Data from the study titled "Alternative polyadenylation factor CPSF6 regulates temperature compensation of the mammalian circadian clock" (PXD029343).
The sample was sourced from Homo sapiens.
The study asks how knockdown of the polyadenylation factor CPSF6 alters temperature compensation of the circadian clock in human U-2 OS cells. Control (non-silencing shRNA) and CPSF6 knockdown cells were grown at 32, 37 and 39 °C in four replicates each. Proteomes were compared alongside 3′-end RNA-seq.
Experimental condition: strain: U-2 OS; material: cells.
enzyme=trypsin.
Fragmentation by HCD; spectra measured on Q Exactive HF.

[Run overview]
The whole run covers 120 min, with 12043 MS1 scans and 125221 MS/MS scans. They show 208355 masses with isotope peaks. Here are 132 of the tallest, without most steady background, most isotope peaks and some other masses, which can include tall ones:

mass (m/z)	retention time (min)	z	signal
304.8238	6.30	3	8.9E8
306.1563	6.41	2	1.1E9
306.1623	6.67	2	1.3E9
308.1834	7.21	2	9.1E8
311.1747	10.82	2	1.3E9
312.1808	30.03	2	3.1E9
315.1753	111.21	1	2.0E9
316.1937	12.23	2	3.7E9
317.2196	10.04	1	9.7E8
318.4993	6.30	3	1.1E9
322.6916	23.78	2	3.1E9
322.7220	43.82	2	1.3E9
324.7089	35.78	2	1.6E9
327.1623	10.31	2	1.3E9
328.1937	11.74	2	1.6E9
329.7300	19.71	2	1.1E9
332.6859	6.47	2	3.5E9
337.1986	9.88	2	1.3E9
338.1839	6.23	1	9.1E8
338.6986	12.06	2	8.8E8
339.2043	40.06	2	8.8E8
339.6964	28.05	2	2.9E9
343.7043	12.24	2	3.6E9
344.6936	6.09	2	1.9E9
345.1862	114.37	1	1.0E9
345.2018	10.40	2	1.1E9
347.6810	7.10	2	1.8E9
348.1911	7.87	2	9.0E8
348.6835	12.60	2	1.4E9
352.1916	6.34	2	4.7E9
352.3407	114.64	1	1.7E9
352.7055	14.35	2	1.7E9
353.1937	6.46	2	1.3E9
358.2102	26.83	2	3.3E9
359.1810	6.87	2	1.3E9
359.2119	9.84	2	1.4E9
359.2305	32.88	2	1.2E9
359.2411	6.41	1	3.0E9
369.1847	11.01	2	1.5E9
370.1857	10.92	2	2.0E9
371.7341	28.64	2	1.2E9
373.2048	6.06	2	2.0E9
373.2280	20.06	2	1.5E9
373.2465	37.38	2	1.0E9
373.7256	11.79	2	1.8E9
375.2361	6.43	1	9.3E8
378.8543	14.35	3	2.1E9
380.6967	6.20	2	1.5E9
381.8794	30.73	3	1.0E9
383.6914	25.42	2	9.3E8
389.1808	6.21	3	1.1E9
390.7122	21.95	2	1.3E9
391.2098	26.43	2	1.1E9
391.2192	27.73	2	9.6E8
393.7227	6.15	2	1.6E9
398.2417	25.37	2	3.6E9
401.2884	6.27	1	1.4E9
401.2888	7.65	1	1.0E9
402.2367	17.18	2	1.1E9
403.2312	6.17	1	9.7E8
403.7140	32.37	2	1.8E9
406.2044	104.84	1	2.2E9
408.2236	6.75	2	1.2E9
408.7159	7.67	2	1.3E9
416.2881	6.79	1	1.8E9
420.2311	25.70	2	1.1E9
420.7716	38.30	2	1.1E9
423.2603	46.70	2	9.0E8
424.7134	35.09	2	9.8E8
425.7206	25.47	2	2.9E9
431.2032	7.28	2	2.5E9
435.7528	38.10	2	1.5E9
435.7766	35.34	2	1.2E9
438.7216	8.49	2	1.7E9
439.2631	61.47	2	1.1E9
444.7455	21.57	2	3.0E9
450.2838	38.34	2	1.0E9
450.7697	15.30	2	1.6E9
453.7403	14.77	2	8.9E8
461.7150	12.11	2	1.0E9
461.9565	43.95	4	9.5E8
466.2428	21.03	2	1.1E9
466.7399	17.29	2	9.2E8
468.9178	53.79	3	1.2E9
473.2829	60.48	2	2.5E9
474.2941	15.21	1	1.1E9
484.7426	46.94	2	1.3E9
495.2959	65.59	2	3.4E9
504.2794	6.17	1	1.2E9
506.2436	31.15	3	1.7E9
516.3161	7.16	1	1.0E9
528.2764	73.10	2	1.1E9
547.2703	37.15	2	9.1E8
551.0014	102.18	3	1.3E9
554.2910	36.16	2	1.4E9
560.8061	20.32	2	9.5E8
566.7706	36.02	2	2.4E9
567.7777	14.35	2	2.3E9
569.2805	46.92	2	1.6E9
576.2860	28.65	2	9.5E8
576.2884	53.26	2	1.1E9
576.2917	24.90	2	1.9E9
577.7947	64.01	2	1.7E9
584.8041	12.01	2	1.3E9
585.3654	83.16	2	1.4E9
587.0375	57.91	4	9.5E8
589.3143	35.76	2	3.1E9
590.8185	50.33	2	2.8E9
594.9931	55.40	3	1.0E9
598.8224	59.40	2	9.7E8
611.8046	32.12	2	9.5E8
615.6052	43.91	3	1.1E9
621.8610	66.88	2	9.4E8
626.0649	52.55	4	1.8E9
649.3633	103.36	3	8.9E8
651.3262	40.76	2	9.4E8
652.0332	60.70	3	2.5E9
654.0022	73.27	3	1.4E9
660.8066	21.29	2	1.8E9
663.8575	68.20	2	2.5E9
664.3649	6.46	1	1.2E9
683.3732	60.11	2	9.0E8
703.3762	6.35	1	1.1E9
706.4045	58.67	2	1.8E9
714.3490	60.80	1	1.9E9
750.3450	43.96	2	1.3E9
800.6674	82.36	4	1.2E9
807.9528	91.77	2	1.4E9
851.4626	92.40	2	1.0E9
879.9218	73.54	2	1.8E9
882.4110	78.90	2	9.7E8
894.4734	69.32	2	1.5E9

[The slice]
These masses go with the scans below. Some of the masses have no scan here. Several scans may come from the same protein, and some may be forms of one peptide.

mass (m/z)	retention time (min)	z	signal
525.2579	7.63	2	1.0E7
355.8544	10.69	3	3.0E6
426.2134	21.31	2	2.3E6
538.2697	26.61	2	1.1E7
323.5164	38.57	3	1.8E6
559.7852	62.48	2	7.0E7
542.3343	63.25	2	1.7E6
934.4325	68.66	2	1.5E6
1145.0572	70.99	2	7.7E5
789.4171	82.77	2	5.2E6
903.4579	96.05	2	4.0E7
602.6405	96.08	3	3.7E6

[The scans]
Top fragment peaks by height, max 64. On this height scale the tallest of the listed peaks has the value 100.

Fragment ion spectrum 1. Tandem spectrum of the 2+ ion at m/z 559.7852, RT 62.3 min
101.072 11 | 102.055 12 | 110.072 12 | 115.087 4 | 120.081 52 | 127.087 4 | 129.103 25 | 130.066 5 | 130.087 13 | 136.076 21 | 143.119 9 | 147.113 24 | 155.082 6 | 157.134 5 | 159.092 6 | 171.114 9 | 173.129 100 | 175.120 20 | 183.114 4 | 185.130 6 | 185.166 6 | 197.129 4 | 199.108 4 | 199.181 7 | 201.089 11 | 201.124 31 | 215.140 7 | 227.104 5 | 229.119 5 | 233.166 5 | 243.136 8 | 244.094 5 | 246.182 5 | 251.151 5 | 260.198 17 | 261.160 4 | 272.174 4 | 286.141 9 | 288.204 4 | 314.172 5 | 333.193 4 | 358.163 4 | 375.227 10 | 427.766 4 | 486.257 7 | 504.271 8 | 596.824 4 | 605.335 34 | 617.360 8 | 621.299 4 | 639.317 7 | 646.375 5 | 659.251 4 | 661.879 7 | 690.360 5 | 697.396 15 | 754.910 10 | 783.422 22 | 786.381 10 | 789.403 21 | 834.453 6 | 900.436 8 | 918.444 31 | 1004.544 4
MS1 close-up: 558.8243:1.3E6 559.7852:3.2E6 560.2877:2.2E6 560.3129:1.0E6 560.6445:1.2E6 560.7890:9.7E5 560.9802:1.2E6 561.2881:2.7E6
Annotated peaks: 147.113 y1+ +K, 260.198 y2+ +L, 375.227 y3+ +D, 504.271 y4+ +E, 789.403 y7+ +GDL, 918.444 y8+ +E, 201.124 b2+ +SL, 129.103 y1-H2O+, 130.087 y1-NH3+, 486.257 y4-H2O+, 900.436 y8-H2O+, 183.114 b2-H2O+, 173.129 a2+, 286.141 internal-GDL, 358.163 internal-DLE, 102.055 Imm-E
Proposed peptide: SLEGDLEDLK
How sure: very high
Source protein: Lamin-B1 (LMNB1, P20700)

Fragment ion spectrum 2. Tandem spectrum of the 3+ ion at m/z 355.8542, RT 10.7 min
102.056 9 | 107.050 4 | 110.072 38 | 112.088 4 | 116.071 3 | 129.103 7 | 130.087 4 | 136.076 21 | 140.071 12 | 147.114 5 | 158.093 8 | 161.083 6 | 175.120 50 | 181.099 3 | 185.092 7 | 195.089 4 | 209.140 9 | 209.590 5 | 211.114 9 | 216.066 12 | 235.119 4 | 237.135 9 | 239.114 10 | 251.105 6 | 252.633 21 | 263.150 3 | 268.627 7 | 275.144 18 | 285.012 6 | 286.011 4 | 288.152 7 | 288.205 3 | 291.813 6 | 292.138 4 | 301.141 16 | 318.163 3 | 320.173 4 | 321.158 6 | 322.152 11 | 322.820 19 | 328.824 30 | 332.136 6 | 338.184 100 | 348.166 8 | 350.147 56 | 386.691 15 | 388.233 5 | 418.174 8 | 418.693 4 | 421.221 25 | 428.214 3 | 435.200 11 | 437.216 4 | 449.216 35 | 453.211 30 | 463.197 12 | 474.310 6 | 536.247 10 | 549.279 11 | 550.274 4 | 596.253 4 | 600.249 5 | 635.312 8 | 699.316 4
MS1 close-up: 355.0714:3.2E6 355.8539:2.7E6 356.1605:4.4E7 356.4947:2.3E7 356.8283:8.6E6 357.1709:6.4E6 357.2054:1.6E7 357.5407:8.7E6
Annotated peaks: 175.120 y1+ +R, 235.119 b2+ +HP, 322.152 b3+ +S, 421.221 b4+ +V, 211.114 b4++, 158.093 y1-NH3+, 437.216 b8-H2O++, 102.056 Imm-E, 110.072 Imm-H, 112.088 Imm-R-NH3
Proposed peptide: HPSVNQEVR
How sure: low
Source protein: Metal transporter CNNM3 (CNNM3, Q8NE01), if the peptide is right

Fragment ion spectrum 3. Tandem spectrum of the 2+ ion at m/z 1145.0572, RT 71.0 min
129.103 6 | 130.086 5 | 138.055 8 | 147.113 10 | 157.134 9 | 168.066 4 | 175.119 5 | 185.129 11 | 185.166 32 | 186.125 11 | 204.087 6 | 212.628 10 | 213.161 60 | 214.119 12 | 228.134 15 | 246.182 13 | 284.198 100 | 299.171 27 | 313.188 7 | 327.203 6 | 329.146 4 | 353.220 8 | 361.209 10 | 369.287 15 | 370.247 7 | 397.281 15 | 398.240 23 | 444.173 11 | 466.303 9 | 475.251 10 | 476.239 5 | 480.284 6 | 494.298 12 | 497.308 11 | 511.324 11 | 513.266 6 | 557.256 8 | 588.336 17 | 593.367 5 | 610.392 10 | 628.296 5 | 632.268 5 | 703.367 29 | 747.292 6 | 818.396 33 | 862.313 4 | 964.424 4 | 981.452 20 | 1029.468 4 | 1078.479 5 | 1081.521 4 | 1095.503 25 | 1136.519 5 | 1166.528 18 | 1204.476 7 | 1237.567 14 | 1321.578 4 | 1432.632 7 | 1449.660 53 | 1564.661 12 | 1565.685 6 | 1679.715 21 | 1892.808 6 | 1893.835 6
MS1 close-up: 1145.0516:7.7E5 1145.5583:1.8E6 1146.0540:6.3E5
Annotated peaks: 147.113 y1+ +K, 246.182 y2+ +V, 361.209 y3+ +D, 475.251 y4+ +N, 588.336 y5+ +I, 703.367 y6+ +D, 818.396 y7+ +N(deam), 981.452 y8+ +Y, 1095.503 y9+ +N, 1166.528 y10+ +A, 1237.567 y11+ +A, 1449.660 y13+ +PD, 1564.661 y14+ +D, 1679.715 y15+ +D, 1892.808 y17+ +NV, 213.161 b2+ +VI, 284.198 b3+ +A, 397.281 b4+ +I, 511.324 b5+ +N, 610.392 b6+ +V, 129.103 y1-H2O+, 130.086 y1-NH3+, 964.424 y8-NH3+, 1078.479 y9-NH3+, 1432.632 y13-NH3+, 494.298 b5-NH3+, 593.367 b6-NH3+, 185.166 a2+, 369.287 a4+, 1136.519 parent-NH3++, 157.134 internal-IA-CO, 185.129 internal-IA, 186.125 internal-NV-CO, 214.119 internal-NV, 228.134 internal-IN, 299.171 internal-AIN, 327.203 internal-INV, 329.146 internal-NVD, 398.240 internal-AINV, 444.173 internal-NVDD, 632.268 internal-PDAANY
Proposed peptide: VIAINVDDPDAANYN(deam)DINDVK
How sure: very high
Source protein: Inorganic pyrophosphatase (PPA1, Q15181)

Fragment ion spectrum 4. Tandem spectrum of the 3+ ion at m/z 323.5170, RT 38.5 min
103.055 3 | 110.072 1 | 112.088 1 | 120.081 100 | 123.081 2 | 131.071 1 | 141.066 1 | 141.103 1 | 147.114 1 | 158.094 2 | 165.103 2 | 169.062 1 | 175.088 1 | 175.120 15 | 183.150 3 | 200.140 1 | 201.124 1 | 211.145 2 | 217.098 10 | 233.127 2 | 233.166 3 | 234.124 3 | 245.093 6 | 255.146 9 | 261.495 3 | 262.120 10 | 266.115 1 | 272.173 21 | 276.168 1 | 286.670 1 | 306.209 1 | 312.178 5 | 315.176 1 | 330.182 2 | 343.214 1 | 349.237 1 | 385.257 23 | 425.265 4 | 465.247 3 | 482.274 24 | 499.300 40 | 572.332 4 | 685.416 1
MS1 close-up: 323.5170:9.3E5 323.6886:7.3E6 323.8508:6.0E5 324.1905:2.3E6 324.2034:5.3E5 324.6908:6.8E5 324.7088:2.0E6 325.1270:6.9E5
Annotated peaks: 175.120 y1+ +R, 312.178 y2+ +H, 425.265 y3+ +I, 572.332 y4+ +F, 286.670 y4++, 685.416 y5+ +L, 343.214 y5++, 261.495 y6+++ +P, 158.094 y1-NH3+, 169.062 b2-H2O+, 266.115 b3-H2O+, 183.150 internal-PL-CO, 211.145 internal-PL, 110.072 Imm-H, 112.088 Imm-R-NH3, 120.081 Imm-F
Proposed peptide: EGPLFIHR
How sure: very high
Source protein: Ras GTPase-activating protein 4 (RASA4, O43374) (or a close relative)

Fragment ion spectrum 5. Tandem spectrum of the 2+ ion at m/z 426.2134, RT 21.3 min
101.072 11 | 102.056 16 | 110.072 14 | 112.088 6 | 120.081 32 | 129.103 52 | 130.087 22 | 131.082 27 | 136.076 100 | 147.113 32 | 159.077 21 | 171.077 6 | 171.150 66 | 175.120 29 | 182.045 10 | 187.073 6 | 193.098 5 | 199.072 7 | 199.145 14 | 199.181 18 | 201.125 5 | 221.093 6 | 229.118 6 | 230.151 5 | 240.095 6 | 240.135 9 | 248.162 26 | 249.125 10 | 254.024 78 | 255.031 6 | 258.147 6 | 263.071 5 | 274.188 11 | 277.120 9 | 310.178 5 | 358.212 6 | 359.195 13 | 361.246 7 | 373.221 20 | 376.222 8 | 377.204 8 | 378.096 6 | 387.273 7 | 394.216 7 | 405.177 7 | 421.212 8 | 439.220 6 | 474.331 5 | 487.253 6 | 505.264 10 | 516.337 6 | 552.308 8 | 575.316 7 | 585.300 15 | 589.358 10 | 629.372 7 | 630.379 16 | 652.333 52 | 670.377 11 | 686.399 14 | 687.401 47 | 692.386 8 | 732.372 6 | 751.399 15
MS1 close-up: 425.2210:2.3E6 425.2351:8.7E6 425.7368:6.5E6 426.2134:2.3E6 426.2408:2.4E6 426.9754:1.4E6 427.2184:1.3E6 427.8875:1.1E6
Annotated peaks: 147.113 y1+ +K, 248.162 y2+ +T, 361.246 y3+ +I, 474.331 y4+ +I, 589.358 y5+ +D, 263.071 b2+ +DM(ox), 378.096 b3+ +D, 129.103 y1-H2O+, 130.087 y1-NH3+, 230.151 y2-H2O+, 199.072 b2-CH4SO+, 394.216 parent-CH4SO++
Proposed peptide: DM(ox)DIITK
How sure: high
Source protein: Pre-mRNA-splicing factor 18 (PRPF18, Q99633)
Likely also present: VVFEQTK (2+, m/z 425.74): 199.145 b2+, 376.222 y3+, 505.264 y4+, 652.333 y5+, 751.399 y6+

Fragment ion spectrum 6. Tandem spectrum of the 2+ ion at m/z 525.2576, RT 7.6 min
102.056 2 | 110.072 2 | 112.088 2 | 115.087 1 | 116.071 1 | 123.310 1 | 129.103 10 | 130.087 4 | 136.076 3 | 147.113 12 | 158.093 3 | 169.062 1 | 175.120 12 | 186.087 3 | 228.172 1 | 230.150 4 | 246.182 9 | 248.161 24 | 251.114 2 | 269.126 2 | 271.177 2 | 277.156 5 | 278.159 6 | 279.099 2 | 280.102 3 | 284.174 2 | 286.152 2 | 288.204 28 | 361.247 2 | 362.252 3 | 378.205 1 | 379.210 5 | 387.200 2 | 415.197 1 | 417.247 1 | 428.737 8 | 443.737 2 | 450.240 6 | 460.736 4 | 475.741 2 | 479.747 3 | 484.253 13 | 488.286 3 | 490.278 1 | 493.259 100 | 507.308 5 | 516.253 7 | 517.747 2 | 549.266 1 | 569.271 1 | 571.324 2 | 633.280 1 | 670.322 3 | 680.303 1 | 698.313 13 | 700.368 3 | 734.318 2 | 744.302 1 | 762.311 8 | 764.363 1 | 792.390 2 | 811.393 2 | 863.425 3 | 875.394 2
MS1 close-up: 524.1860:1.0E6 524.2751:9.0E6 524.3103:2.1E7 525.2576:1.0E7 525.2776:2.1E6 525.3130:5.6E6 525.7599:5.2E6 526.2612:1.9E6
Annotated peaks: 175.120 y1+ +R, 288.204 y2+ +I, 417.247 y3+ +E, 488.286 y4+ +A, 764.363 y6+ +EM(ox), 460.736 y7++ +R, 286.152 b2+ +ER, 415.197 b3+ +E, 762.311 b6+ +M(ox)AE, 875.394 b7+ +I, 158.093 y1-NH3+, 271.177 y2-NH3+, 571.324 y5-CH4SO+, 700.368 y6-CH4SO+, 428.737 y7-CH4SO++, 269.126 b2-NH3+, 569.271 b5-CH4SO+, 698.313 b6-CH4SO+, 744.302 b6-H2O+, 811.393 b7-CH4SO+, 102.056 a1+, 387.200 a3+, 734.318 a6+, 493.259 parent-CH4SO++, 516.253 parent-H2O++, 112.088 Imm-R-NH3
Proposed peptide: EREM(ox)AEIR
How sure: very high
Source protein: Lamin-B1 (LMNB1, P20700)

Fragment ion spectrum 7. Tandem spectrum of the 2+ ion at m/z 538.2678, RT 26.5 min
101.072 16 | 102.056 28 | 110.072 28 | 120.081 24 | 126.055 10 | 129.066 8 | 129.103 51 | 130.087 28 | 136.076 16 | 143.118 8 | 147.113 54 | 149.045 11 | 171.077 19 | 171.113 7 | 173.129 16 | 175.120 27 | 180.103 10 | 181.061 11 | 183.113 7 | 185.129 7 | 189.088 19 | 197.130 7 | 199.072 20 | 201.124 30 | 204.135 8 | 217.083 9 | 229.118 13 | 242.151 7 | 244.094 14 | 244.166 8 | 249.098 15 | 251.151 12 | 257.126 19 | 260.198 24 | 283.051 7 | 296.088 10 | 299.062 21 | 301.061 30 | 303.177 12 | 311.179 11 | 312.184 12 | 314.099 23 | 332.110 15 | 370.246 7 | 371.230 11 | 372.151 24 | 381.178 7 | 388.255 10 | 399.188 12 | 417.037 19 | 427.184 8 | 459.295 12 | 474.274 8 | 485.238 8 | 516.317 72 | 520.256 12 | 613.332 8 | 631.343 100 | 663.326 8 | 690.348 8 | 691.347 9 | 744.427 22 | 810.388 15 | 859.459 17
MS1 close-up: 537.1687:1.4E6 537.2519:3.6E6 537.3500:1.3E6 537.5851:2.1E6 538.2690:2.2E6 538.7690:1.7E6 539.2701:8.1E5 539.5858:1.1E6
Annotated peaks: 147.113 y1+ +K, 260.198 y2+ +I, 388.255 y3+ +Q, 459.295 y4+ +A, 516.317 y5+ +G, 631.343 y6+ +N(deam), 744.427 y7+ +L, 859.459 y8+ +D, 217.083 b2+ +ES, 332.110 b3+ +D, 129.103 y1-H2O+, 130.087 y1-NH3+, 370.246 y3-H2O+, 371.230 y3-NH3+, 199.072 b2-H2O+, 314.099 b3-H2O+, 427.184 b4-H2O+, 102.056 a1+, 189.088 a2+, 129.066 internal-GA, 201.124 internal-DL-CO, 229.118 internal-DL, 242.151 internal-QI, 244.094 internal-N(deam)GA, 257.126 internal-GAQ, 372.151 internal-N(deam)GAQ, 101.072 Imm-Q
Proposed peptide: ESDLN(deam)GAQIK
How sure: very high
Source protein: Lamin-B1 (LMNB1, P20700)

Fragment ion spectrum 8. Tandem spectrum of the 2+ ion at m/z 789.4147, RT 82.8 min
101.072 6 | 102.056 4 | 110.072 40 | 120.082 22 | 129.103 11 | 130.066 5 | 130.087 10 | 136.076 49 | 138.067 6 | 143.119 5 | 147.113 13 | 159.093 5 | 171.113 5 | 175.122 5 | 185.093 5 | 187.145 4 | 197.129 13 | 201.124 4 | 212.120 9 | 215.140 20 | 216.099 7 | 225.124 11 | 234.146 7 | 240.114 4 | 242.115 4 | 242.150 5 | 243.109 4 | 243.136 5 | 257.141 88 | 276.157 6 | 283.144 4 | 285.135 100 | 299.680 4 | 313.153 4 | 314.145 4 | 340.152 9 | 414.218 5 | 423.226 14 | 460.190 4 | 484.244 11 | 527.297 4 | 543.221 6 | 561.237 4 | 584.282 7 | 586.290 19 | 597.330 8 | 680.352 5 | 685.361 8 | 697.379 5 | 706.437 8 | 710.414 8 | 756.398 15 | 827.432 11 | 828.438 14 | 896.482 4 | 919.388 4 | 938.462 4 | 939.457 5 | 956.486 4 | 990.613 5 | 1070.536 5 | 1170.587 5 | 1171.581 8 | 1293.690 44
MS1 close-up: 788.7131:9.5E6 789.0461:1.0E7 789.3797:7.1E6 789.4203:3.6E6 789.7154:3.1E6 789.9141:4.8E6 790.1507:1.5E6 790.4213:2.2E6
Annotated peaks: 147.113 y1+ +K, 234.146 y2+ +S, 484.244 y4+ +SY, 597.330 y5+ +I, 710.414 y6+ +L, 896.482 y7+ +W, 1293.690 y11+, 285.135 b2+ +HF, 129.103 y1-H2O+, 130.087 y1-NH3+, 257.141 a2+, 185.093 internal-PS, 201.124 internal-IS, 414.218 internal-NWL, 527.297 internal-NWLI, 584.282 internal-PSVNW, 110.072 Imm-H, 120.082 Imm-F, 136.076 Imm-Y, 159.093 Imm-W
Proposed peptide: HFPSVNWLISYSK
How sure: very high
Source protein: V-type proton ATPase catalytic subunit A (ATP6V1A, P38606)

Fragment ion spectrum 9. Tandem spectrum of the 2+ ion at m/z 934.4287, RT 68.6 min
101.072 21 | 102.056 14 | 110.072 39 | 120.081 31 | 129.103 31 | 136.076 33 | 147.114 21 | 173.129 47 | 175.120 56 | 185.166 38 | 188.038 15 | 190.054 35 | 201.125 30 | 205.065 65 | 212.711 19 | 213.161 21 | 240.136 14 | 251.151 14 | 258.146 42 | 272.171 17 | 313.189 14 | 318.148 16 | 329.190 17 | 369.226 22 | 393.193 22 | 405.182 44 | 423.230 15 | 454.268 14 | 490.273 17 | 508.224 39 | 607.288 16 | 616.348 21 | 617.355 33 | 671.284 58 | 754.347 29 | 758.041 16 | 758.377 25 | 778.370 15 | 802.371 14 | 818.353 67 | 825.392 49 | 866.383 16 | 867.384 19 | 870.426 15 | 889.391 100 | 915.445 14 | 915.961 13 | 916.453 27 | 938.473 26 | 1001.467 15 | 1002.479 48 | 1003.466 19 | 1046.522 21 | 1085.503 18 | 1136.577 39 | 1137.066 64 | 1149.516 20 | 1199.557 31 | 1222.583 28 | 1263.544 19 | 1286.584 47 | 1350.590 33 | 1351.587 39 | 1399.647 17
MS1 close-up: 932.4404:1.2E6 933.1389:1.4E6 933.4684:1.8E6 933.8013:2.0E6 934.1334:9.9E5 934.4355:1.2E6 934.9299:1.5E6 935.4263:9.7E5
Annotated peaks: 175.120 y1+ +R, 393.193 y3+ +M(ox)A, 508.224 y4+ +D, 671.284 y5+ +Y, 818.353 y6+ +F, 889.391 y7+ +A, 1002.479 y8+ +I, 201.125 b2+ +TV, 258.146 b3+ +G, 866.383 b8+, 607.288 y5-CH4SO+, 825.392 y7-CH4SO+, 938.473 y8-CH4SO+, 240.136 b3-H2O+, 173.129 a2+, 120.081 Imm-F, 136.076 Imm-Y
Proposed peptide: TVGMLSNM(diox)IAFYDM(ox)AR
How sure: high
Source protein: V-type proton ATPase catalytic subunit A (ATP6V1A, P38606)

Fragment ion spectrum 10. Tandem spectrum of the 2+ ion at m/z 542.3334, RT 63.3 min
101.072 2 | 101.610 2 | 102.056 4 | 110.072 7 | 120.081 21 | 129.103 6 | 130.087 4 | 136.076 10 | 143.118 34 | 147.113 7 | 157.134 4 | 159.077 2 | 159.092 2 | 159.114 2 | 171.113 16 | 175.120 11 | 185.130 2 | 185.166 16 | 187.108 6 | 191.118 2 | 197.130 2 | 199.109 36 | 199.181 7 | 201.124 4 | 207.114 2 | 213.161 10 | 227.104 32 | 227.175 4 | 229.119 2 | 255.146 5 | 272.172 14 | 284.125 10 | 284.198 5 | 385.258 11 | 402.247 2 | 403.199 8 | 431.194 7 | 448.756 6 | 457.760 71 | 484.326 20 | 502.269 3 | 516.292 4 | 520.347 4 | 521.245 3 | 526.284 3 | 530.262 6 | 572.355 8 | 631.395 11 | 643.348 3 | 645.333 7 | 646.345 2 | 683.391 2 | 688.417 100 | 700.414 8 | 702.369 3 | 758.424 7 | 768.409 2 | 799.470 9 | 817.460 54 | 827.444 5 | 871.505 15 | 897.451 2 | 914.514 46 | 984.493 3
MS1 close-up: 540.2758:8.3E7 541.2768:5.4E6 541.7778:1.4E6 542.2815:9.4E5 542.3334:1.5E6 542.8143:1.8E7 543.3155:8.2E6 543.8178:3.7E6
Annotated peaks: 175.120 y1+ +R, 402.247 y3+ +LN, 516.292 y4+ +N, 645.333 y5+ +E, 758.424 y6+ +L, 871.505 y7+ +L, 213.161 b2+ +VI, 185.166 a2+, 102.056 Imm-E
Proposed peptide: VILLENLNR
How sure: high
Source protein: Cullin-9 (CUL9, Q8IWT3)
Likely also present: AVPEGFVIPR (2+, m/z 542.81): 171.113 b2+, 272.172 y2+, 385.258 y3+, 484.326 y4+, 631.395 y5+, 688.417 y6+, 817.460 y7+, 914.514 y8+

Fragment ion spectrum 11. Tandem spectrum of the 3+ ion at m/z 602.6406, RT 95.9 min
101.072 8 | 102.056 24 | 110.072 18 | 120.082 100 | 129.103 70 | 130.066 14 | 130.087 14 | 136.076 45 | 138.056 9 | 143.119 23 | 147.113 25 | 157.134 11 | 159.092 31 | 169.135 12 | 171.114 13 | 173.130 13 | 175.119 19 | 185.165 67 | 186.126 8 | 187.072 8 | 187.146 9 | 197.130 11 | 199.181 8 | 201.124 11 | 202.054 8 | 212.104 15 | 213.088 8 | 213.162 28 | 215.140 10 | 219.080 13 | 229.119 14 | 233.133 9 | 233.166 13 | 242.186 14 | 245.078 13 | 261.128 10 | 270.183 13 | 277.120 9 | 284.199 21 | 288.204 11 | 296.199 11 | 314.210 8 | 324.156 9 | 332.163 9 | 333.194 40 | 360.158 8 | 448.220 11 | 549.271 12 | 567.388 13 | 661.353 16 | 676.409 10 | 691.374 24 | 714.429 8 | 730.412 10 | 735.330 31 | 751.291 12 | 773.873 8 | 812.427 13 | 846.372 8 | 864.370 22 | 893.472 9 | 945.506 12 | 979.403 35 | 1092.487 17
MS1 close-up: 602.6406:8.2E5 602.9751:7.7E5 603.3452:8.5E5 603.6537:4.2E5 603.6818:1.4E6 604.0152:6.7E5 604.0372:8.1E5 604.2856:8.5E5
Annotated peaks: 147.113 y1+ +K, 333.194 y2+ +W, 448.220 y3+ +D, 549.271 y4+ +T, 735.330 y6+ +GE, 864.370 y7+ +E, 979.403 y8+ +D, 1092.487 y9+ +I, 213.162 b2+ +VL, 270.183 b3+ +G, 567.388 b6+ +ILA, 714.429 b7+ +M(ox), 129.103 y1-H2O+, 130.087 y1-NH3+, 846.372 y7-H2O+, 185.165 a2+, 242.186 a3+, 284.199 internal-LGI, 332.163 internal-LAM(ox), 102.056 Imm-E, 159.092 Imm-W
Proposed peptide: VLGILAM(ox)IDEGETDWK
How sure: very high
Source protein: Inorganic pyrophosphatase (PPA1, Q15181)

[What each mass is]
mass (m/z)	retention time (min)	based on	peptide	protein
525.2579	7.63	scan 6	EREM(ox)AEIR	LMNB1
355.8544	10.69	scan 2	HPSVNQEVR (only a guess)	CNNM3, if the peptide is right
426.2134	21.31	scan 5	DM(ox)DIITK	PRPF18
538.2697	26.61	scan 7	ESDLN(deam)GAQIK	LMNB1
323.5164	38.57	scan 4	EGPLFIHR	RASA4 (or a close relative)
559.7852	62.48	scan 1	SLEGDLEDLK	LMNB1
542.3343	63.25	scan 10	VILLENLNR	CUL9
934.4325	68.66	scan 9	TVGMLSNM(diox)IAFYDM(ox)AR	ATP6V1A
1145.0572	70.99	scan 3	VIAINVDDPDAANYN(deam)DINDVK	PPA1
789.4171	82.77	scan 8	HFPSVNWLISYSK	ATP6V1A
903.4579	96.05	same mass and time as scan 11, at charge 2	VLGILAM(ox)IDEGETDWK	PPA1
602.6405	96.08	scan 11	VLGILAM(ox)IDEGETDWK	PPA1

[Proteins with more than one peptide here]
- Scans 1, 6 and 7: 3 peptides of Lamin-B1 (LMNB1, P20700). These scans cover residues 125-134, 158-167 and 343-350 of its 586 residues.
- Scans 3 and 11: 2 peptides of Inorganic pyrophosphatase (PPA1, Q15181). These scans cover residues 140-176 of its 289 residues.
- Scans 8 and 9: 2 peptides of V-type proton ATPase catalytic subunit A (ATP6V1A, P38606). These scans cover residues 444-456 and 537-552 of its 617 residues.